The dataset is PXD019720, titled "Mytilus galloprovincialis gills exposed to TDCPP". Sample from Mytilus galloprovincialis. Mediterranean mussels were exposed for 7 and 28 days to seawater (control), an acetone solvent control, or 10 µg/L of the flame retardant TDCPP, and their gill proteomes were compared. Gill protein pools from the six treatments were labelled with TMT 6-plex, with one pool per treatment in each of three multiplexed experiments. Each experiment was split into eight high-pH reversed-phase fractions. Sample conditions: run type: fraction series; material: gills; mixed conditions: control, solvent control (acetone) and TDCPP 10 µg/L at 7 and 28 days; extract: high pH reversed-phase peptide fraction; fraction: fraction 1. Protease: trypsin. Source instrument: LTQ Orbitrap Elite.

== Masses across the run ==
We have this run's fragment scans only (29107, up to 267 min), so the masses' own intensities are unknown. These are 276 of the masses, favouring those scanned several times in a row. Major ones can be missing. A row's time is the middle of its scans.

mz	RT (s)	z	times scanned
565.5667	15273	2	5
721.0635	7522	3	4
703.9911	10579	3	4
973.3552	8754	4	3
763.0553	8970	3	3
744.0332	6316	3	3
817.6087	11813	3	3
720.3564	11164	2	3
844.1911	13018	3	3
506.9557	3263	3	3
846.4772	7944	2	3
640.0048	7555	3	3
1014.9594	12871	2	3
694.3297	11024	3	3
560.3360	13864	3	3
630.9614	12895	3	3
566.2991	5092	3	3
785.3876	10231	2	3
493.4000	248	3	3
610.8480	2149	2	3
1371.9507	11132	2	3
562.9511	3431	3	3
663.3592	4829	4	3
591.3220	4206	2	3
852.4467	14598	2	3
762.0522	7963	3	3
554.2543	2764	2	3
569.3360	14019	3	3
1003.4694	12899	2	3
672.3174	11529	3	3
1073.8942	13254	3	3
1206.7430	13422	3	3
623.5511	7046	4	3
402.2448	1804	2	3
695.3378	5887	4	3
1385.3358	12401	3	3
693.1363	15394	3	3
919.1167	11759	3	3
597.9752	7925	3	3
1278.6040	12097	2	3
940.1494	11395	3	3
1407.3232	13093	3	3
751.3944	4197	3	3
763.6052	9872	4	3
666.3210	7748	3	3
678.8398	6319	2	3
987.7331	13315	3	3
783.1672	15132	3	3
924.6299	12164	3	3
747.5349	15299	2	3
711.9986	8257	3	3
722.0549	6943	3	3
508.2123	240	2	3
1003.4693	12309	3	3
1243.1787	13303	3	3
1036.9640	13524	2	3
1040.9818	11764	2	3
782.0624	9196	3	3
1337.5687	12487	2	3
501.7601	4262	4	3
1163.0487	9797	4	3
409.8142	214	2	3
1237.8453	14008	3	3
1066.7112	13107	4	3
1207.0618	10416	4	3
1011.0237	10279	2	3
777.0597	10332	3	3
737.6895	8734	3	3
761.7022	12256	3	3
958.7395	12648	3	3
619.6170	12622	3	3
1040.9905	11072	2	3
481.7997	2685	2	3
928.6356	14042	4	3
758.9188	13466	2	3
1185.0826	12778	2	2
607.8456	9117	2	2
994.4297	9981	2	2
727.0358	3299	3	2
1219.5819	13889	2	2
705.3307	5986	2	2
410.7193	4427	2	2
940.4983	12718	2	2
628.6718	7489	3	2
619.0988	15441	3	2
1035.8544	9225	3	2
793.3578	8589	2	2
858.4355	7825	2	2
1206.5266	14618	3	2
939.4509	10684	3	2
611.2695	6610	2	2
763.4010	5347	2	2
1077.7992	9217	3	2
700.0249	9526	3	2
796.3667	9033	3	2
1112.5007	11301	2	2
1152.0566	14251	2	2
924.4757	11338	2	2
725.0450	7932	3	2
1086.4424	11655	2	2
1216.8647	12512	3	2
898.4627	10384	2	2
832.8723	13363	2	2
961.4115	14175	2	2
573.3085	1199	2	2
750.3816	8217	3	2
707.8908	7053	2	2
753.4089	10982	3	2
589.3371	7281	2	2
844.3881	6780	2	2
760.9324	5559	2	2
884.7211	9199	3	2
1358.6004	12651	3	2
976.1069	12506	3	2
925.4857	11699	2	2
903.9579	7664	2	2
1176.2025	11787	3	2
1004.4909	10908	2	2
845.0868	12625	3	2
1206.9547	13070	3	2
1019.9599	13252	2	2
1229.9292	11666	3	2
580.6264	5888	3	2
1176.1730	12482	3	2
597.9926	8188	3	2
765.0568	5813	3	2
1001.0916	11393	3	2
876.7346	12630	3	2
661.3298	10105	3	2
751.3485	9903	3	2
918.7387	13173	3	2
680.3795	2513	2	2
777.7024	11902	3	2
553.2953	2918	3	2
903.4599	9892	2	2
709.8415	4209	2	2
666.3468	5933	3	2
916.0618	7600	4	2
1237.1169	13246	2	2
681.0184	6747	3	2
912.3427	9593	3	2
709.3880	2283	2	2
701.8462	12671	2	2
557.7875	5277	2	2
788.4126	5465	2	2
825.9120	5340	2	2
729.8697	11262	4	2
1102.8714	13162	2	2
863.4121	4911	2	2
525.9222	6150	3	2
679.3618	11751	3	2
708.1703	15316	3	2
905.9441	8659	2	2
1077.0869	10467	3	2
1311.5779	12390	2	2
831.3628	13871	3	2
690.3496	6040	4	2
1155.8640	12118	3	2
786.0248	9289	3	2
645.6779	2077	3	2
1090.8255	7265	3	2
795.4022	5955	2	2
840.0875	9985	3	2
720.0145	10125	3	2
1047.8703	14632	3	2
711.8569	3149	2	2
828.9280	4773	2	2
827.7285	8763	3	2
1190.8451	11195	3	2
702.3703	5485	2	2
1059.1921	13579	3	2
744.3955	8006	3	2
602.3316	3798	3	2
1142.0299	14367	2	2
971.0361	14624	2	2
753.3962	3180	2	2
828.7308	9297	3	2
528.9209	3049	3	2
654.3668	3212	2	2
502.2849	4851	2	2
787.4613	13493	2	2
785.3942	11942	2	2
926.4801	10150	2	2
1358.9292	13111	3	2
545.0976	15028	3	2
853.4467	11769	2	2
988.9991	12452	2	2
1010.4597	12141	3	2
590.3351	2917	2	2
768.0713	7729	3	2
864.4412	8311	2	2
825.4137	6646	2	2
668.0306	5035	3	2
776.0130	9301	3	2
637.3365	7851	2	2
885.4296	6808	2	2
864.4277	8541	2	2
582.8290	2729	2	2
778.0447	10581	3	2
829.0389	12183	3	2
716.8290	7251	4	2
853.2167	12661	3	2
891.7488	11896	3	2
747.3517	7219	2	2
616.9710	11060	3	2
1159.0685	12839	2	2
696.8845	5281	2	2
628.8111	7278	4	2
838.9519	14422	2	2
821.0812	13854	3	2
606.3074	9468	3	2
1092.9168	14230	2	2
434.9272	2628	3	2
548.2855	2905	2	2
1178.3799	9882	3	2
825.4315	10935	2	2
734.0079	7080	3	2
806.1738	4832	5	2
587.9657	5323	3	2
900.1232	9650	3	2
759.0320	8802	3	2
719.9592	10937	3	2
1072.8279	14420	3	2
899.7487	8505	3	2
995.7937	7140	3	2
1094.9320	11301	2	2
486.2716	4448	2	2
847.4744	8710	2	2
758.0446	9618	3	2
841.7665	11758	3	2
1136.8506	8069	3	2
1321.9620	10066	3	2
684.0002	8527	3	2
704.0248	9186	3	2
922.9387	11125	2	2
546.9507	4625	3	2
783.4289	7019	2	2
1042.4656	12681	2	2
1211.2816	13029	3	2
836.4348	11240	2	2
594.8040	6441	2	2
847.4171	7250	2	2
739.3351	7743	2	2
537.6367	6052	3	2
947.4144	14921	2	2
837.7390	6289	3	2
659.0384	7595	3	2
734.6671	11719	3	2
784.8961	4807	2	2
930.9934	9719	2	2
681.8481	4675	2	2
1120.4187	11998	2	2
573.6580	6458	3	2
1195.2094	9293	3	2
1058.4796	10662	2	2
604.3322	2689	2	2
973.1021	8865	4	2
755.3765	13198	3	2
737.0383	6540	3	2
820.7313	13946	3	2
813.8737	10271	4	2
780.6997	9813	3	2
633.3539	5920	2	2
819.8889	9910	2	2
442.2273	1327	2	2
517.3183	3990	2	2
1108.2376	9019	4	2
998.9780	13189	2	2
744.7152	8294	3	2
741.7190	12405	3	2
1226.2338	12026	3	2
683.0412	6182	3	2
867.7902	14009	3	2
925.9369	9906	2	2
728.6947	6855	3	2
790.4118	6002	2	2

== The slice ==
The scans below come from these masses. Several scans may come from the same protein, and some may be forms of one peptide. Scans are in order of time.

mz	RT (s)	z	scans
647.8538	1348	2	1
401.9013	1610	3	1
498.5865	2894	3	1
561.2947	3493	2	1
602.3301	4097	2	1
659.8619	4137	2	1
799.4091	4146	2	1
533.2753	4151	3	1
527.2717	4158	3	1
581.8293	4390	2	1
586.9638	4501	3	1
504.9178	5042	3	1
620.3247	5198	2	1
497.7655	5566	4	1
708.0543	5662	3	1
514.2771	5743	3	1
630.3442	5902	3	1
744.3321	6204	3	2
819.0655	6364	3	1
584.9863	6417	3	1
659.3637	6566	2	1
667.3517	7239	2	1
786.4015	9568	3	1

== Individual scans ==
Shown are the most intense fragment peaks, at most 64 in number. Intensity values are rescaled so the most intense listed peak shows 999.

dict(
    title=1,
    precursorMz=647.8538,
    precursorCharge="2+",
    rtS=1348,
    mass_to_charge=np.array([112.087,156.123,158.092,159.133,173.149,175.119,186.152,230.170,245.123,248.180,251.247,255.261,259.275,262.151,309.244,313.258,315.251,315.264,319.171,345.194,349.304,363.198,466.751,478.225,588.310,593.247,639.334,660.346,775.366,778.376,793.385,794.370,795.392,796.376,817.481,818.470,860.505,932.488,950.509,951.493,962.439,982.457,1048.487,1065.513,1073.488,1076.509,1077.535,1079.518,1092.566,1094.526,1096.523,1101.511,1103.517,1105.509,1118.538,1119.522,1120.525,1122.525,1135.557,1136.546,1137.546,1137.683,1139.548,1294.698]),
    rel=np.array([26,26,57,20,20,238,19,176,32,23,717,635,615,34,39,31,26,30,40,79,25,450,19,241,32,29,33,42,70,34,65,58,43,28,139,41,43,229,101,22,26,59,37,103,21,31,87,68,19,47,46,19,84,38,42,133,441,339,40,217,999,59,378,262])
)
Proposed peptide: [+229.1629]-DK[+229.1629]DDTSR
Certainty: 99%
Peaks accounted for: 175.119 is y1; 262.151 is y2; 363.198 is y3; 478.225 is y4; 593.247 is y5; 950.509 is y6; 345.194 is b1; 817.481 is b3; 158.092 is y1-NH3; 245.123 is y2-NH3; 639.334 is p-NH3 2+; 1294.698 is p; 112.087 is imm R-NH3; 230.170 is cleaved tag

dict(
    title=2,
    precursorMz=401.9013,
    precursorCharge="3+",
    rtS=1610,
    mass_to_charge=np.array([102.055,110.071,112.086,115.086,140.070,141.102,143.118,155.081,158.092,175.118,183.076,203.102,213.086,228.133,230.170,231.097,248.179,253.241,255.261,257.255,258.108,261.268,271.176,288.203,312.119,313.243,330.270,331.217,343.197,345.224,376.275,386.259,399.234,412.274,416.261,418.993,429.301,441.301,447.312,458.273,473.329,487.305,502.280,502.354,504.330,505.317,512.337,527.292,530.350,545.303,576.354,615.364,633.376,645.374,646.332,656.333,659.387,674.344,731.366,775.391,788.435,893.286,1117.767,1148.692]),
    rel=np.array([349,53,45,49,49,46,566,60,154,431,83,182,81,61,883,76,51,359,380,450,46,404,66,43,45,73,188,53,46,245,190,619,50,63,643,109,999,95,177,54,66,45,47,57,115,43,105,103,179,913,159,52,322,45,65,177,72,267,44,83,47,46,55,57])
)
Proposed peptide: AK[+229.1629]TEEAGLR
Certainty: 99%
Peaks accounted for: 175.118 is y1; 288.203 is y2; 345.224 is y3; 416.261 is y4; 545.303 is y5; 674.344 is y6; 775.391 is y7; 429.301 is b2; 530.350 is b3; 659.387 is b4; 788.435 is b5; 158.092 is y1-NH3; 271.176 is y2-NH3; 399.234 is y4-NH3; 527.292 is y5-H2O; 656.333 is y6-H2O; 412.274 is b2-NH3; 512.337 is b3-H2O; 502.354 is a3; 258.108 is int. EAG; 102.055 is imm E; 112.086 is imm R-NH3; 230.170 is cleaved tag

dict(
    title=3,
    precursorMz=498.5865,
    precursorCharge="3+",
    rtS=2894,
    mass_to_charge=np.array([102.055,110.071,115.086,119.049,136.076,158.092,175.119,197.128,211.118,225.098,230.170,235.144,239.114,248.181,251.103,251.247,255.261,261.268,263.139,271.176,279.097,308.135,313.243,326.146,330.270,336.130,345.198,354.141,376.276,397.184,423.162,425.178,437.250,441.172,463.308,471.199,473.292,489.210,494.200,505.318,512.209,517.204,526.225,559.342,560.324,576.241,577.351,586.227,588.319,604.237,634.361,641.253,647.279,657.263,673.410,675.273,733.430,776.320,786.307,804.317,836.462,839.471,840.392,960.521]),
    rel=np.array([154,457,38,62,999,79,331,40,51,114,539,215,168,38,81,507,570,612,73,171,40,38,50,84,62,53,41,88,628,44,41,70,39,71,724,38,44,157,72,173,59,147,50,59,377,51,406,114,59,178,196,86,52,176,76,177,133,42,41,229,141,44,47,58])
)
Proposed peptide: YDTHSAELNSK[+229.1629]
Certainty: 99%
Peaks accounted for: 376.276 is y1; 463.308 is y2; 577.351 is y3; 279.097 is b2; 517.204 is b4; 604.237 is b5; 675.273 is b6; 804.317 is b7; 559.342 is y3-H2O; 560.324 is y3-NH3; 673.410 is y4-NH3; 437.250 is y6-NH3 2+; 960.521 is y7-NH3; 586.227 is b5-H2O; 657.263 is b6-H2O; 786.307 is b7-H2O; 251.103 is a2; 489.210 is a4; 576.241 is a5; 647.279 is a6; 776.320 is a7; 211.118 is int. TH-CO; 225.098 is int. HS; 239.114 is int. TH; 308.135 is int. THS-H2O; 326.146 is int. THS; 336.130 is int. DTH-H2O; 354.141 is int. DTH; 397.184 is int. THSA; 425.178 is int. HSAE; 441.172 is int. DTHS; 102.055 is imm E; 110.071 is imm H; 136.076 is imm Y; 230.170 is cleaved tag

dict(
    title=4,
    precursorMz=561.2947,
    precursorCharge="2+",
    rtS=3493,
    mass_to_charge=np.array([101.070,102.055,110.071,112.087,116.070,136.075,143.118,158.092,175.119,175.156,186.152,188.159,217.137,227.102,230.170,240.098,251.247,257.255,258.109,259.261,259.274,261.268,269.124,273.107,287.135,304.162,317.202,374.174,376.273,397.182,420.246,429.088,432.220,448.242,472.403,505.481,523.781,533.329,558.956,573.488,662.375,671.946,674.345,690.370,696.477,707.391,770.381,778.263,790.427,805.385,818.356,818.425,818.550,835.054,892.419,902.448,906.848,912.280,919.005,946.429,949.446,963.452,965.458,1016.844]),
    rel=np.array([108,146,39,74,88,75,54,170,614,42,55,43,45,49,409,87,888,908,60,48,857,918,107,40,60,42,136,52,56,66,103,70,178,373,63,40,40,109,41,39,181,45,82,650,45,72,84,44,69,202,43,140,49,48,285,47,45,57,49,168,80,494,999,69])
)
Proposed peptide: [+229.1629]-SMLEQER
Certainty: 50%
Peaks accounted for: 175.119 is y1; 304.162 is y2; 432.220 is y3; 674.345 is y5; 805.385 is y6; 317.202 is b1; 448.242 is b2; 690.370 is b4; 818.425 is b5; 158.092 is y1-NH3; 287.135 is y2-NH3; 420.246 is a2; 533.329 is a3; 662.375 is a4; 790.427 is a5; 374.174 is int. MLE; 101.070 is imm Q; 102.055 is imm E; 112.087 is imm R-NH3; 230.170 is cleaved tag

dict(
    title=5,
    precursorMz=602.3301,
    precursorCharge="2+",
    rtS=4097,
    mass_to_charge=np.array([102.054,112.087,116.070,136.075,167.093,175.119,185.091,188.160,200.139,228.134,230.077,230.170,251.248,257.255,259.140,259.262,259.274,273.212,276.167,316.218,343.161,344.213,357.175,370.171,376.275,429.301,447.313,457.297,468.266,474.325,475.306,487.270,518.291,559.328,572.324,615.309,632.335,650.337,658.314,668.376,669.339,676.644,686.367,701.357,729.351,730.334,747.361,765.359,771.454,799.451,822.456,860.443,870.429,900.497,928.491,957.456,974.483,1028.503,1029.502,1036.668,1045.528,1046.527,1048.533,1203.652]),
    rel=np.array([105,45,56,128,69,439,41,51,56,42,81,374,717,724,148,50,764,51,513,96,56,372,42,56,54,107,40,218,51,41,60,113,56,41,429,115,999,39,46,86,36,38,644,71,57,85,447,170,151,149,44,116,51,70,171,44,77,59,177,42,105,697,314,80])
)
Proposed peptide: [+229.1629]-NIN[+0.9840]NLETR
Certainty: 99%
Peaks accounted for: 175.119 is y1; 276.167 is y2; 518.291 is y4; 632.335 is y5; 747.361 is y6; 860.443 is y7; 344.213 is b1; 457.297 is b2; 572.324 is b3; 686.367 is b4; 799.451 is b5; 928.491 is b6; 259.140 is y2-NH3; 615.309 is y5-NH3; 729.351 is y6-H2O; 730.334 is y6-NH3; 669.339 is b4-NH3; 316.218 is a1; 429.301 is a2; 771.454 is a5; 900.497 is a6; 1203.652 is p; 200.139 is int. NL-CO; 228.134 is int. NL; 230.077 is int. N[+0.9840]N; 343.161 is int. IN[+0.9840]N; 357.175 is int. NLE; 102.054 is imm E; 112.087 is imm R-NH3; 230.170 is cleaved tag

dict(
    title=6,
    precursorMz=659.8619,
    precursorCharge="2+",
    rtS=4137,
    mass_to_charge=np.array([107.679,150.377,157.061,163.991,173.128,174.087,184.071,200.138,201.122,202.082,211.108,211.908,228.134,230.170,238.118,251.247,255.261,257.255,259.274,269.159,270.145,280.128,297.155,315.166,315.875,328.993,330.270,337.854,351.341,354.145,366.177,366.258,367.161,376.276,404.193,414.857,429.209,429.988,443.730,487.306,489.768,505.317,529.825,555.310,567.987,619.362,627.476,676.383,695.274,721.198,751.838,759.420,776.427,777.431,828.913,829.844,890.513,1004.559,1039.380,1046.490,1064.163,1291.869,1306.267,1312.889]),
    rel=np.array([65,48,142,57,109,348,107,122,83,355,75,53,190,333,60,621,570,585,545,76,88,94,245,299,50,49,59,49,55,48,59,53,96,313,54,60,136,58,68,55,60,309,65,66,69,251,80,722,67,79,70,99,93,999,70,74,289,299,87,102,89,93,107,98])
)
Proposed peptide: NSLNLTGNEK[+229.1629]
Certainty: 99%
Peaks accounted for: 376.276 is y1; 505.317 is y2; 619.362 is y3; 676.383 is y4; 777.431 is y5; 890.513 is y6; 1004.559 is y7; 202.082 is b2; 315.166 is b3; 429.209 is b4; 487.306 is y2-H2O; 759.420 is y5-H2O; 184.071 is b2-H2O; 297.155 is b3-H2O; 174.087 is a2; 173.128 is int. SL-CO; 200.138 is int. LN-CO; 201.122 is int. SL; 228.134 is int. LN; 230.170 is cleaved tag

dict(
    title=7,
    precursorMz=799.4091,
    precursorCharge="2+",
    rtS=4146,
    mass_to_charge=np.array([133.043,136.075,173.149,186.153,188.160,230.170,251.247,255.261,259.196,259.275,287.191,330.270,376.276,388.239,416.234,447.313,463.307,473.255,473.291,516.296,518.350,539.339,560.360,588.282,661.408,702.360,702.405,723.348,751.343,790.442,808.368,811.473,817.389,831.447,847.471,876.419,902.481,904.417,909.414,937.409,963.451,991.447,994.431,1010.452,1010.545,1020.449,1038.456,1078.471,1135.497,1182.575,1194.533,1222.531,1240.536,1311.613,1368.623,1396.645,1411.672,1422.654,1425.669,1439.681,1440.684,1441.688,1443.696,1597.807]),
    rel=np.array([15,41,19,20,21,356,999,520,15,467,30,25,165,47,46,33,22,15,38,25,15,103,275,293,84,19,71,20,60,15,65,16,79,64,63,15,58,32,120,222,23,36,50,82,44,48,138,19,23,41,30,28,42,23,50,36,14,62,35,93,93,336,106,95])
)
Proposed peptide: [+229.1629]-GEGDYGETPSK[+229.1629]
Certainty: 99%
Peaks accounted for: 376.276 is y1; 463.307 is y2; 560.360 is y3; 661.408 is y4; 790.442 is y5; 847.471 is y6; 1182.575 is y9; 287.191 is b1; 416.234 is b2; 473.255 is b3; 588.282 is b4; 751.343 is b5; 808.368 is b6; 937.409 is b7; 1038.456 is b8; 1222.531 is b10; 1020.449 is b8-H2O; 259.196 is a1; 388.239 is a2; 723.348 is a5; 909.414 is a7; 1597.807 is p; 136.075 is imm Y; 230.170 is cleaved tag

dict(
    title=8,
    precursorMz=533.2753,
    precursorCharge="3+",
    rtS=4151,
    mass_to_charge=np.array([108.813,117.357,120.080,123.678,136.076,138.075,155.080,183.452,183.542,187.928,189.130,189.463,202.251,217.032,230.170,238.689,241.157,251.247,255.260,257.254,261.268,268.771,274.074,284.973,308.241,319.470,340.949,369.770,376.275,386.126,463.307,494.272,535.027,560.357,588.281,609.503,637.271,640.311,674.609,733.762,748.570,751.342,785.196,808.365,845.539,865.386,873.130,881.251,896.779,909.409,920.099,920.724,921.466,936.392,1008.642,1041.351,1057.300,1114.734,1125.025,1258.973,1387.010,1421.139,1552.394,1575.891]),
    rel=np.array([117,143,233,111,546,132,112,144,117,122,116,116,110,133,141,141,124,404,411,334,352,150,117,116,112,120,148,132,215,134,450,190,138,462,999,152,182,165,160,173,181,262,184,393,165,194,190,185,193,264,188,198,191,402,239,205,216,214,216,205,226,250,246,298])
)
The same neutral mass as scan 7, in a different charge state and at about the same time. Shared peaks include that scan's b4, b5, b6, y1, y2 and y3.
Proposed peptide: [+229.1629]-GEGDYGETPSK[+229.1629]
Certainty: 99%
Peaks accounted for: 376.275 is y1; 463.307 is y2; 560.357 is y3; 588.281 is b4; 751.342 is b5; 808.365 is b6; 136.076 is imm Y; 230.170 is cleaved tag

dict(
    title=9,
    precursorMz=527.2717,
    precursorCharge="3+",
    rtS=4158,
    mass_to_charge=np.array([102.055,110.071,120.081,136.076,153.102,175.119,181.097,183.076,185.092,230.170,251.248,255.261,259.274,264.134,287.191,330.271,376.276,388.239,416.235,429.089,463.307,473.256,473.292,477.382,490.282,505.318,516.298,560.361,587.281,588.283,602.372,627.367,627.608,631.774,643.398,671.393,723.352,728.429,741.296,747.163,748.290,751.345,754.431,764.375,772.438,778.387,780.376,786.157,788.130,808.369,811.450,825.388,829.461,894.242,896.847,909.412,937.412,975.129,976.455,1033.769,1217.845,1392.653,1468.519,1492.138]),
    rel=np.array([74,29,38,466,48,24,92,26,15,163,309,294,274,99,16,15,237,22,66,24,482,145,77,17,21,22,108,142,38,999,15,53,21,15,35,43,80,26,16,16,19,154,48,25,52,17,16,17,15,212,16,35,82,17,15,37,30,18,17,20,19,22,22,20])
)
Against scan 7, this peptide measures about 18.01 Da lighter. Recurring here: that scan's b3, b4, b5, b6, b7, y1, y2 and y3. Moved by the same mass: that scan's y4 to 643.398, y5 to 772.438, y6 to 829.461.
Proposed peptide: [+229.1629]-GEGDYGET[-18.0106]PSK[+229.1629]
Certainty: 90%
Peaks accounted for: 376.276 is y1; 463.307 is y2; 560.361 is y3; 643.398 is y4; 772.438 is y5; 829.461 is y6; 287.191 is b1; 416.235 is b2; 473.256 is b3; 588.283 is b4; 751.345 is b5; 808.369 is b6; 937.412 is b7; 754.431 is y5-H2O; 811.450 is y6-H2O; 388.239 is a2; 723.352 is a5; 780.376 is a6; 909.412 is a7; 153.102 is int. T[-18.0106]P-CO; 181.097 is int. T[-18.0106]P; 185.092 is int. PS; 102.055 is imm E; 136.076 is imm Y; 230.170 is cleaved tag

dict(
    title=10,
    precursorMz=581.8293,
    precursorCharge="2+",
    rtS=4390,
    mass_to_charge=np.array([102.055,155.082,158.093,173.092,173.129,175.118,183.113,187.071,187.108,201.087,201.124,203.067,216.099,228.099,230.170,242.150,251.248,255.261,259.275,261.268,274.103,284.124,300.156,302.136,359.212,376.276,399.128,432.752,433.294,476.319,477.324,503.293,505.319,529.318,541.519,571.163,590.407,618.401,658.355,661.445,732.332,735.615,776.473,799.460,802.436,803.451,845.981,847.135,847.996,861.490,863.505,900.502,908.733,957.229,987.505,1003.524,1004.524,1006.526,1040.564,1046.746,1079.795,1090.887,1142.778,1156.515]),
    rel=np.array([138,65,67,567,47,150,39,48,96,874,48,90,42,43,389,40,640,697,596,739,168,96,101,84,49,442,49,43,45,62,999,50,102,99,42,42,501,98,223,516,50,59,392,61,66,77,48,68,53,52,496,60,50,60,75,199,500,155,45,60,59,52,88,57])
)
Proposed peptide: AEVSDALTK[+229.1629]
Certainty: 99%
Peaks accounted for: 376.276 is y1; 477.324 is y2; 590.407 is y3; 661.445 is y4; 776.473 is y5; 863.505 is y6; 201.087 is b2; 300.156 is b3; 173.092 is a2; 187.071 is int. DA; 187.108 is int. VS; 203.067 is int. SD; 274.103 is int. SDA; 284.124 is int. VSD-H2O; 302.136 is int. VSD; 102.055 is imm E; 230.170 is cleaved tag

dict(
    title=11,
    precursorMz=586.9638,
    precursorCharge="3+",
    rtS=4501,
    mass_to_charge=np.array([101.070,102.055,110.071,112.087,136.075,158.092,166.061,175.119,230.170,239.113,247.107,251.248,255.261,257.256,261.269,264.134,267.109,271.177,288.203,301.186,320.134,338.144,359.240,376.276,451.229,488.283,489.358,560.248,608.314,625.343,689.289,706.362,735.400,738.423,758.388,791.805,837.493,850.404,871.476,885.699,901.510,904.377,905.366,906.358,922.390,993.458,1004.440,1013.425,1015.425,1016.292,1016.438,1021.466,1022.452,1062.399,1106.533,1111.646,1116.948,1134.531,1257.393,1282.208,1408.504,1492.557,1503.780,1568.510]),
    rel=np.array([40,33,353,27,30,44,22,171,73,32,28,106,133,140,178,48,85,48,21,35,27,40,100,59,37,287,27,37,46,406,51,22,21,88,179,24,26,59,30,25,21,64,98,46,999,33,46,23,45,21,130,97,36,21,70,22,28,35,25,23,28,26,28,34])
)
Proposed peptide: QYREETDVIHEALR
Certainty: 99%
Peaks accounted for: 175.119 is y1; 288.203 is y2; 359.240 is y3; 488.283 is y4; 625.343 is y5; 738.423 is y6; 837.493 is y7; 922.390 is b7; 1021.466 is b8; 158.092 is y1-NH3; 271.177 is y2-NH3; 608.314 is y5-NH3; 560.248 is b4-NH3; 689.289 is b5-NH3; 904.377 is b7-H2O; 905.366 is b7-NH3; 1004.440 is b8-NH3; 101.070 is a1; 264.134 is a2; 993.458 is a8; 239.113 is int. HE-CO; 267.109 is int. HE; 320.134 is int. HEA-H2O; 338.144 is int. HEA; 451.229 is int. IHEA; 102.055 is imm E; 110.071 is imm H; 112.087 is imm R-NH3; 136.075 is imm Y

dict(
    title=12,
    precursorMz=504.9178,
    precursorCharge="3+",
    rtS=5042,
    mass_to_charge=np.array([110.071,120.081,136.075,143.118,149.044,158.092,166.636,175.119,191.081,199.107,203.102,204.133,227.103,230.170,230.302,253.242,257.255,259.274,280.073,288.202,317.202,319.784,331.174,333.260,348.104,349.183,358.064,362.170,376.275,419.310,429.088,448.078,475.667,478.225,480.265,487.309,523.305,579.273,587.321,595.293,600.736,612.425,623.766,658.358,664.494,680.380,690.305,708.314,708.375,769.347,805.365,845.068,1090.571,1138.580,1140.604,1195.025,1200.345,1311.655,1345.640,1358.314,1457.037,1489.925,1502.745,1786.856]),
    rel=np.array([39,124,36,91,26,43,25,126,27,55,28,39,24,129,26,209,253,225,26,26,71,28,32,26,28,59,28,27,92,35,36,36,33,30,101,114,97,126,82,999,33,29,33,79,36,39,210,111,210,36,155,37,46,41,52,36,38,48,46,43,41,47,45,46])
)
Proposed peptide: [+229.1629]-SYDLPETESSR
Certainty: 99%
Peaks accounted for: 175.119 is y1; 349.183 is y3; 478.225 is y4; 579.273 is y5; 708.314 is y6; 805.365 is y7; 317.202 is b1; 480.265 is b2; 595.293 is b3; 708.375 is b4; 158.092 is y1-NH3; 331.174 is y3-H2O; 690.305 is y6-H2O; 680.380 is a4; 199.107 is int. PE-CO; 227.103 is int. PE; 136.075 is imm Y; 230.170 is cleaved tag

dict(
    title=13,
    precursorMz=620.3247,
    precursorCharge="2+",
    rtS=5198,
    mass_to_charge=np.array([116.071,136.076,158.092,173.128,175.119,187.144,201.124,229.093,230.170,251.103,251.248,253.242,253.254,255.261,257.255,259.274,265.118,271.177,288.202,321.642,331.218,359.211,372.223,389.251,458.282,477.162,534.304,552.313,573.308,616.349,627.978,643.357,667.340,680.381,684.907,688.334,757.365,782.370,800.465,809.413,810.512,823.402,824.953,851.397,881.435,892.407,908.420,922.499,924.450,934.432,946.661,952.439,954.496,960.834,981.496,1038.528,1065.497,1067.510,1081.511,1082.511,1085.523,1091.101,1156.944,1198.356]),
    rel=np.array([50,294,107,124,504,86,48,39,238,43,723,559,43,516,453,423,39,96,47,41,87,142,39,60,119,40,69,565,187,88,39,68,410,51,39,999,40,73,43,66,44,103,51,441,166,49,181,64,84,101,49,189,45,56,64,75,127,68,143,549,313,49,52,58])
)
Proposed peptide: [+229.1629]-EVDDYTIR
Certainty: 99%
Peaks accounted for: 175.119 is y1; 288.202 is y2; 389.251 is y3; 552.313 is y4; 667.340 is y5; 782.370 is y6; 881.435 is y7; 359.211 is b1; 458.282 is b2; 573.308 is b3; 688.334 is b4; 851.397 is b5; 952.439 is b6; 158.092 is y1-NH3; 271.177 is y2-NH3; 372.223 is y3-NH3; 534.304 is y4-H2O; 934.432 is b6-H2O; 331.218 is a1; 823.402 is a5; 924.450 is a6; 265.118 is int. YT; 136.076 is imm Y; 230.170 is cleaved tag

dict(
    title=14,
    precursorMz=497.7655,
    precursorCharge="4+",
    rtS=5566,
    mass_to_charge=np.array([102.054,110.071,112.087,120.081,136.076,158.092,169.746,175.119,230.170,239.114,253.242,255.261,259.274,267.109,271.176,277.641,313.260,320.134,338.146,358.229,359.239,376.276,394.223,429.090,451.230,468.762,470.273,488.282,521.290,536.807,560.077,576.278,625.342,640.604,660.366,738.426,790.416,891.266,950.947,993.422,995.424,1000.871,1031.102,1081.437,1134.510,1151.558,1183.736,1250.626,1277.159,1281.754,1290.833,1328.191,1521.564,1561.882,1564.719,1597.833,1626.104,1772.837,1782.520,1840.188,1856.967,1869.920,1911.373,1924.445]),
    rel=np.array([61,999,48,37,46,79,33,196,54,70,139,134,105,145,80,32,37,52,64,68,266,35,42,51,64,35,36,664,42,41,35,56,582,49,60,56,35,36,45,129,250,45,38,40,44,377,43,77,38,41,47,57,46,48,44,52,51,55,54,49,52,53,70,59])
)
Relative to scan 11, the neutral mass is about 229.16 Da heavier. Shared peaks include scan 11's y1, y3, y4, y5 and y6. Shifted by that mass: that scan's b7 to 1151.558, b8 to 1250.626.
Proposed peptide: [+229.1629]-QYREETDVIHEALR
Certainty: 99%
Peaks accounted for: 175.119 is y1; 359.239 is y3; 488.282 is y4; 625.342 is y5; 738.426 is y6; 358.229 is b1; 521.290 is b2; 1151.558 is b7; 576.278 is b7 2+; 1250.626 is b8; 158.092 is y1-NH3; 271.176 is y2-NH3; 470.273 is y4-H2O; 660.366 is b3-NH3; 239.114 is int. HE-CO; 267.109 is int. HE; 320.134 is int. HEA-H2O; 338.146 is int. HEA; 451.230 is int. IHEA; 102.054 is imm E; 110.071 is imm H; 112.087 is imm R-NH3; 136.076 is imm Y; 230.170 is cleaved tag

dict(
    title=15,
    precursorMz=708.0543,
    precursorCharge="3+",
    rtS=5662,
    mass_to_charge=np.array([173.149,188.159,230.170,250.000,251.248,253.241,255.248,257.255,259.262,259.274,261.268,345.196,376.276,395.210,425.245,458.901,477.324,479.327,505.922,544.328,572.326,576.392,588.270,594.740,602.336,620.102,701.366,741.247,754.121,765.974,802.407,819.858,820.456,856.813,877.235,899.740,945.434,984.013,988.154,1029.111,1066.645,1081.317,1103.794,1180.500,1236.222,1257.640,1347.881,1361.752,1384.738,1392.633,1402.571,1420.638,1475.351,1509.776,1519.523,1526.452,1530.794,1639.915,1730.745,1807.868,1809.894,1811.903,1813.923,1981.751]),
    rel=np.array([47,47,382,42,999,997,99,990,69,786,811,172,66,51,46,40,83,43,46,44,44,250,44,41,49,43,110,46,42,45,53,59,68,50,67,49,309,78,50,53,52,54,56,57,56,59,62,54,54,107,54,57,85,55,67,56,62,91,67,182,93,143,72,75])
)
Proposed peptide: [+229.1629]-DNIEEDK[+229.1629]EDVTK[+229.1629]
Certainty: 90%
Peaks accounted for: 376.276 is y1; 477.324 is y2; 576.392 is y3; 820.456 is y5; 345.196 is b1; 572.326 is b3; 701.366 is b4; 945.434 is b6; 544.328 is a3; 230.170 is cleaved tag

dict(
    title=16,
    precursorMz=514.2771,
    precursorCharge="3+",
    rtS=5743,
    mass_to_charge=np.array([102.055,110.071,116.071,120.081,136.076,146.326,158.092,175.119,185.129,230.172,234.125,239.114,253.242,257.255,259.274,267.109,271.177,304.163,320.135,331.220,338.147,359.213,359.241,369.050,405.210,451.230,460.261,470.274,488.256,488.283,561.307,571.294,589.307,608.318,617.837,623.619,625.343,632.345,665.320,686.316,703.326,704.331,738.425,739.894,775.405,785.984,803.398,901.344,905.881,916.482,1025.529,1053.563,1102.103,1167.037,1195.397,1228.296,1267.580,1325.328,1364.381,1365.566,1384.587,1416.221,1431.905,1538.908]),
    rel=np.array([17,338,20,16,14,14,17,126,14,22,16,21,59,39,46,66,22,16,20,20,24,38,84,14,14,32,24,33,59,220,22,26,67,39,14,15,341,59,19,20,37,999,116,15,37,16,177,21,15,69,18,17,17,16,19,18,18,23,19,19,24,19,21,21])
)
Compared with scan 11, the neutral mass is about 218.06 Da lighter. The peaks in common include that scan's y1, y3, y4, y5 and y6. Moved by the same mass: scan 11's b7 to 704.331 (b4 here), b8 to 803.398 (b5 here).
Proposed peptide: [+229.1629]-EETDVIHEALR
Certainty: 99%
Peaks accounted for: 175.119 is y1; 359.241 is y3; 488.283 is y4; 625.343 is y5; 738.425 is y6; 1053.563 is y9; 359.213 is b1; 488.256 is b2; 589.307 is b3; 704.331 is b4; 803.398 is b5; 916.482 is b6; 158.092 is y1-NH3; 271.177 is y2-NH3; 470.274 is y4-H2O; 608.318 is y5-NH3; 571.294 is b3-H2O; 686.316 is b4-H2O; 331.220 is a1; 460.261 is a2; 561.307 is a3; 775.405 is a5; 185.129 is int. AL; 239.114 is int. HE-CO; 267.109 is int. HE; 320.135 is int. HEA-H2O; 338.147 is int. HEA; 451.230 is int. IHEA; 102.055 is imm E; 110.071 is imm H; 230.172 is cleaved tag

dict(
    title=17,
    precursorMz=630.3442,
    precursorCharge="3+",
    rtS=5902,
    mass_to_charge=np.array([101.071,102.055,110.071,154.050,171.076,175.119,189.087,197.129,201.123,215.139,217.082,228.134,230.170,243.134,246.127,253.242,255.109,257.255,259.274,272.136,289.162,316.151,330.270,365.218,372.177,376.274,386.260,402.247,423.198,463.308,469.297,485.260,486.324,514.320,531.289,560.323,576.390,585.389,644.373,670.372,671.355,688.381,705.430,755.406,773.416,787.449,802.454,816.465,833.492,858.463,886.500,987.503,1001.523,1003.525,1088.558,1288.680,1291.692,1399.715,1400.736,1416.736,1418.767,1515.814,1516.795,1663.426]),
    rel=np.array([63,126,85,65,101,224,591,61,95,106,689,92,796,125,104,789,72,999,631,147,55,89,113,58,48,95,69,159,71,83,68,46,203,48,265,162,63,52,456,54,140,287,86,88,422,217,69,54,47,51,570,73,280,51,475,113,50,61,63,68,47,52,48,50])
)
Proposed peptide: SEVQK[+229.1629]SDLELEINR
Certainty: 99%
Peaks accounted for: 175.119 is y1; 289.162 is y2; 402.247 is y3; 531.289 is y4; 644.373 is y5; 773.416 is y6; 886.500 is y7; 1001.523 is y8; 1088.558 is y9; 787.449 is y11 2+; 217.082 is b2; 316.151 is b3; 1003.525 is b7; 272.136 is y2-NH3; 755.406 is y6-H2O; 671.355 is b10-NH3 2+; 189.087 is a2; 215.139 is int. LE-CO; 228.134 is int. VQ; 243.134 is int. LE; 372.177 is int. ELE; 485.260 is int. LELE; 486.324 is int. QK[+229.1629]; 560.323 is int. K[+229.1629]SD; 585.389 is int. VQK[+229.1629]; 688.381 is int. QK[+229.1629]SD; 101.071 is imm Q; 102.055 is imm E; 230.170 is cleaved tag

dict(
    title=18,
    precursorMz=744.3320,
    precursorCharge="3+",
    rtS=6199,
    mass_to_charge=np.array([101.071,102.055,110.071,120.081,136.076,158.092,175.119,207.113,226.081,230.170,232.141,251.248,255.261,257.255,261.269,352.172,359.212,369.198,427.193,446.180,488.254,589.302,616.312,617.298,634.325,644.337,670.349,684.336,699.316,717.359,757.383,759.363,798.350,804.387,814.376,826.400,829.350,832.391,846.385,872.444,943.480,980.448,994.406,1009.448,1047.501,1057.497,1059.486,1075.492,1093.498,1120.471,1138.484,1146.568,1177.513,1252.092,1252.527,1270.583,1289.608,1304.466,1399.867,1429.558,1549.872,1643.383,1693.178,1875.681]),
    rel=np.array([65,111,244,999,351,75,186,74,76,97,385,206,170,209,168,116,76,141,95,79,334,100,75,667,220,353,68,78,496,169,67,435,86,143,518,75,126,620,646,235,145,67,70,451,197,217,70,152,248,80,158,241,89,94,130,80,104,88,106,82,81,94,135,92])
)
Proposed peptide: [+229.1629]-EEEQSFNEYFSNEHGR
Certainty: 99%
Peaks accounted for: 175.119 is y1; 232.141 is y2; 369.198 is y3; 699.316 is y6; 846.385 is y7; 1009.448 is y8; 1138.484 is y9; 1252.527 is y10; 359.212 is b1; 488.254 is b2; 617.298 is b3; 832.391 is b5; 1093.498 is b7; 158.092 is y1-NH3; 352.172 is y3-NH3; 829.350 is y7-NH3; 1120.471 is y9-H2O; 814.376 is b5-H2O; 1075.492 is b7-H2O; 589.302 is a3; 804.387 is a5; 101.071 is imm Q; 102.055 is imm E; 110.071 is imm H; 120.081 is imm F; 136.076 is imm Y; 230.170 is cleaved tag

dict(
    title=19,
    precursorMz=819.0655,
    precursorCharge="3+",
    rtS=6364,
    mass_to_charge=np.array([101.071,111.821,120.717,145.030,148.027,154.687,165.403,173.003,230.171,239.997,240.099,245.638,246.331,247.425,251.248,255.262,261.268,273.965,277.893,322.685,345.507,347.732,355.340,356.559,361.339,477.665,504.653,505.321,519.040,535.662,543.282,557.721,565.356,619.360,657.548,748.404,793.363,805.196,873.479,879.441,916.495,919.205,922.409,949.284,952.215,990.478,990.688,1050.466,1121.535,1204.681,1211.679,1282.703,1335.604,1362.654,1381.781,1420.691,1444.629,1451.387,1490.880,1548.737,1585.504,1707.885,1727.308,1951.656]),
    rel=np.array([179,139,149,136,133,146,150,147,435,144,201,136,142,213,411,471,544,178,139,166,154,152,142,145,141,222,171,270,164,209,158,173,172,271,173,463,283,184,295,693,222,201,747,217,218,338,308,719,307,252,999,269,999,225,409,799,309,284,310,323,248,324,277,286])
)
Proposed peptide: VRYEMNEQVEGLQMENEK[+229.1629]
Certainty: 90%
Peaks accounted for: 505.321 is y2; 619.360 is y3; 748.404 is y4; 879.441 is y5; 793.363 is b6; 922.409 is b7; 1050.466 is b8; 1335.604 is b11; 990.478 is y6-NH3; 101.071 is imm Q; 230.171 is cleaved tag

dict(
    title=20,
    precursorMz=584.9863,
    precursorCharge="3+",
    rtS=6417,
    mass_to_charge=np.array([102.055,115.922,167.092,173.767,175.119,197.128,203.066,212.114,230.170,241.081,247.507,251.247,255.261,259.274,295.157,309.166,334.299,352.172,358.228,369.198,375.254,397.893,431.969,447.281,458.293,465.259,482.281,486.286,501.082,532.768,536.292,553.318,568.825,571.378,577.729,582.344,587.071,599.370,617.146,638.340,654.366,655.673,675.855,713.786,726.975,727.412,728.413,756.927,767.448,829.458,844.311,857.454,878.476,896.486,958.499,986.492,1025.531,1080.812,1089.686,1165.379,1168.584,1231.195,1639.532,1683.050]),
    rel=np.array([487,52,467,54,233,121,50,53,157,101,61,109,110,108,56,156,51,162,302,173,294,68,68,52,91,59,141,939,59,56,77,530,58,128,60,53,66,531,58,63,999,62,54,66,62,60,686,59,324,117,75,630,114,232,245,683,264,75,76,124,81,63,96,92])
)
Proposed peptide: [+229.1629]-QQLEEEITAIH[+57.0215]R
Certainty: 90%
Peaks accounted for: 175.119 is y1; 369.198 is y2; 482.281 is y3; 553.318 is y4; 654.366 is y5; 767.448 is y6; 896.486 is y7; 1025.531 is y8; 358.228 is b1; 486.286 is b2; 599.370 is b3; 728.413 is b4; 857.454 is b5; 986.492 is b6; 352.172 is y2-NH3; 465.259 is y3-NH3; 536.292 is y4-NH3; 878.476 is y7-H2O; 582.344 is b3-NH3; 458.293 is a2; 571.378 is a3; 829.458 is a5; 958.499 is a6; 102.055 is imm E; 230.170 is cleaved tag

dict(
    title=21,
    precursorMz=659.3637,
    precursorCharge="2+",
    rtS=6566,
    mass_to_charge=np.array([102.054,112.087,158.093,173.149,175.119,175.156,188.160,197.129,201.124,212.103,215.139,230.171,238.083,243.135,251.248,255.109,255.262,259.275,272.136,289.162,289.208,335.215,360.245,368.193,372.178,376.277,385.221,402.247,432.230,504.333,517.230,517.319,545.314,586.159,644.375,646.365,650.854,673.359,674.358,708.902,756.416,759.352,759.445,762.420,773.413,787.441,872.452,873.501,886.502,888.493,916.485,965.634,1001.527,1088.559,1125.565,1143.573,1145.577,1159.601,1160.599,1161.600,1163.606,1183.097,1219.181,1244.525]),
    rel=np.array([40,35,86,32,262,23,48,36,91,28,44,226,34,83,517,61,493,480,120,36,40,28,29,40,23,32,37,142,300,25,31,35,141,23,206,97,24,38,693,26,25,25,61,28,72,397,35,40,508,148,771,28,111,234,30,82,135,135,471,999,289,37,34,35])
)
Compared with scan 17, the neutral mass is about 571.30 Da lighter. Recurring here: scan 17's y1, y2, y3, y5, y6, y7 and y8. Moved by the same mass: that scan's b7 to 432.230 (b2 here).
Proposed peptide: [+229.1629]-SDLELEINR
Certainty: 99%
Peaks accounted for: 175.119 is y1; 289.162 is y2; 402.247 is y3; 644.375 is y5; 773.413 is y6; 886.502 is y7; 1001.527 is y8; 432.230 is b2; 545.314 is b3; 674.358 is b4; 787.441 is b5; 916.485 is b6; 158.093 is y1-NH3; 272.136 is y2-NH3; 385.221 is y3-NH3; 289.208 is a1; 517.319 is a3; 646.365 is a4; 759.445 is a5; 888.493 is a6; 650.854 is p-NH3 2+; 215.139 is int. LE-CO; 243.135 is int. LE; 372.178 is int. ELE; 102.054 is imm E; 112.087 is imm R-NH3; 230.171 is cleaved tag

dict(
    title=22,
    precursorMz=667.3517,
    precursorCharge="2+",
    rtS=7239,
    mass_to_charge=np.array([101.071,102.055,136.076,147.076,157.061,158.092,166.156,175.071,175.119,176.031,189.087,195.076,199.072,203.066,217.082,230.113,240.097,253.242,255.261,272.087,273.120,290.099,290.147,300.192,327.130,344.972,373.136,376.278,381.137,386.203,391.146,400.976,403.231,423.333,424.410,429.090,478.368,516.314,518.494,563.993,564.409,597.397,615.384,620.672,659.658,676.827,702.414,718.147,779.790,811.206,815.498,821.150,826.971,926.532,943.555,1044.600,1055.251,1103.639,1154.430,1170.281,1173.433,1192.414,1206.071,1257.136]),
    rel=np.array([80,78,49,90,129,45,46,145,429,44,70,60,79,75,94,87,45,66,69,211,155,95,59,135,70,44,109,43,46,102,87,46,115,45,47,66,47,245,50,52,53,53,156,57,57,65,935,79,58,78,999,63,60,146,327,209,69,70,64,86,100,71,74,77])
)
Proposed peptide: SSDTQLSVLLDR
Certainty: 99%
Peaks accounted for: 175.119 is y1; 290.147 is y2; 403.231 is y3; 516.314 is y4; 615.384 is y5; 702.414 is y6; 815.498 is y7; 943.555 is y8; 1044.600 is y9; 175.071 is b2; 290.099 is b3; 391.146 is b4; 158.092 is y1-NH3; 273.120 is y2-NH3; 386.203 is y3-NH3; 926.532 is y8-NH3; 157.061 is b2-H2O; 272.087 is b3-H2O; 373.136 is b4-H2O; 147.076 is a2; 189.087 is int. DT-CO; 199.072 is int. DT-H2O; 203.066 is int. SD; 217.082 is int. DT; 230.113 is int. TQ; 300.192 is int. LSV; 101.071 is imm Q

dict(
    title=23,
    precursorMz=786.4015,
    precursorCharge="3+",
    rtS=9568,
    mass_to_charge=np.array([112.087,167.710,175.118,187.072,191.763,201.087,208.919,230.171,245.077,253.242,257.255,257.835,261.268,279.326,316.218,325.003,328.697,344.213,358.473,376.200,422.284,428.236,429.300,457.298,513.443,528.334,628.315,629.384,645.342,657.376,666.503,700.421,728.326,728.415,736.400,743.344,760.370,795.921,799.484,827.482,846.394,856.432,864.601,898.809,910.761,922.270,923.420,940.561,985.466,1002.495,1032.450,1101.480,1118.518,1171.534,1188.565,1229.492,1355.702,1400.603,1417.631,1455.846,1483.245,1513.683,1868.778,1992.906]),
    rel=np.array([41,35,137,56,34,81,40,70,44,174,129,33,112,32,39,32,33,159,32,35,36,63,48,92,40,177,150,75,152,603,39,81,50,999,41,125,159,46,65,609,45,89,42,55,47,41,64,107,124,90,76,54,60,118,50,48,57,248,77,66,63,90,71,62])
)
Proposed peptide: [+229.1629]-NIAEAVINDADELDAEGGRR
Certainty: 99%
Peaks accounted for: 175.118 is y1; 645.342 is y6; 760.370 is y7; 1002.495 is y9; 1188.565 is y11; 1417.631 is y13; 344.213 is b1; 457.298 is b2; 528.334 is b3; 657.376 is b4; 728.415 is b5; 827.482 is b6; 940.561 is b7; 1355.702 is b11; 428.236 is y4-NH3; 628.315 is y6-NH3; 743.344 is y7-NH3; 856.432 is y8-NH3; 985.466 is y9-NH3; 1171.534 is y11-NH3; 1400.603 is y13-NH3; 1513.683 is y14-NH3; 316.218 is a1; 429.300 is a2; 629.384 is a4; 700.421 is a5; 799.484 is a6; 187.072 is int. DA; 201.087 is int. AE; 245.077 is int. DE; 112.087 is imm R-NH3; 230.171 is cleaved tag

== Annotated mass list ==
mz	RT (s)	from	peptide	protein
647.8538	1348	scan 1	[+229.1629]-DK[+229.1629]DDTSR	Rootletin (A0A8B6DTX0)
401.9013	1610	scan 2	AK[+229.1629]TEEAGLR	Rootletin (A0A8B6DTX0)
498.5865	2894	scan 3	YDTHSAELNSK[+229.1629]	Rootletin (A0A8B6DTX0)
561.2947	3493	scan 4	[+229.1629]-SMLEQER (uncertain)	Rootletin (A0A8B6DTX0), if the peptide is right
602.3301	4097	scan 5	[+229.1629]-NIN[+0.9840]NLETR	Rootletin (A0A8B6DTX0)
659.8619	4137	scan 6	NSLNLTGNEK[+229.1629]	Rootletin (A0A8B6DTX0)
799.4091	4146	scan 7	[+229.1629]-GEGDYGETPSK[+229.1629]	Rootletin (A0A8B6DTX0)
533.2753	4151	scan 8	[+229.1629]-GEGDYGETPSK[+229.1629]	Rootletin (A0A8B6DTX0)
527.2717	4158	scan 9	[+229.1629]-GEGDYGET[-18.0106]PSK[+229.1629]	Rootletin (A0A8B6DTX0)
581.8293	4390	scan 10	AEVSDALTK[+229.1629]	Rootletin (A0A8B6DTX0)
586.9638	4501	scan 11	QYREETDVIHEALR	Rootletin (A0A8B6DTX0)
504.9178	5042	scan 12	[+229.1629]-SYDLPETESSR	Rootletin (A0A8B6DTX0)
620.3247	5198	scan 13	[+229.1629]-EVDDYTIR	Rootletin (A0A8B6DTX0)
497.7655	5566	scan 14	[+229.1629]-QYREETDVIHEALR	Rootletin (A0A8B6DTX0)
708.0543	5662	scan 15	[+229.1629]-DNIEEDK[+229.1629]EDVTK[+229.1629]	Rootletin (A0A8B6DTX0)
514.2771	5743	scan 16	[+229.1629]-EETDVIHEALR	Rootletin (A0A8B6DTX0)
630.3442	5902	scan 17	SEVQK[+229.1629]SDLELEINR	Rootletin (A0A8B6DTX0)
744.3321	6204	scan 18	[+229.1629]-EEEQSFNEYFSNEHGR	Rootletin (A0A8B6DTX0)
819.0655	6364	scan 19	VRYEMNEQVEGLQMENEK[+229.1629]	Rootletin (A0A8B6DTX0)
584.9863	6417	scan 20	[+229.1629]-QQLEEEITAIH[+57.0215]R	Rootletin (A0A8B6DTX0)
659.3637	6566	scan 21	[+229.1629]-SDLELEINR	Rootletin (A0A8B6DTX0)
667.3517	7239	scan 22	SSDTQLSVLLDR	Rootletin (A0A8B6DTX0)
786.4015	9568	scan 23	[+229.1629]-NIAEAVINDADELDAEGGRR	Rootletin (A0A8B6DTX0)

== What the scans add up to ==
- Scans 1, 2, 3, 5, 6, 7, 8, 9, 10, 11, 12, 13, 14, 15, 16, 17, 18, 19, 20, 21, 22 and 23: 19 peptides of Rootletin (MGAL_10B030738, A0A8B6DTX0). These scans cover residues 56-63, 149-159, 318-333, 386-397, 423-433, 461-468, 474-518, 622-628, 635-644, 650-667, 680-691, 743-774 and 855-866 of its 1630 residues. Scan 4 may belong here too.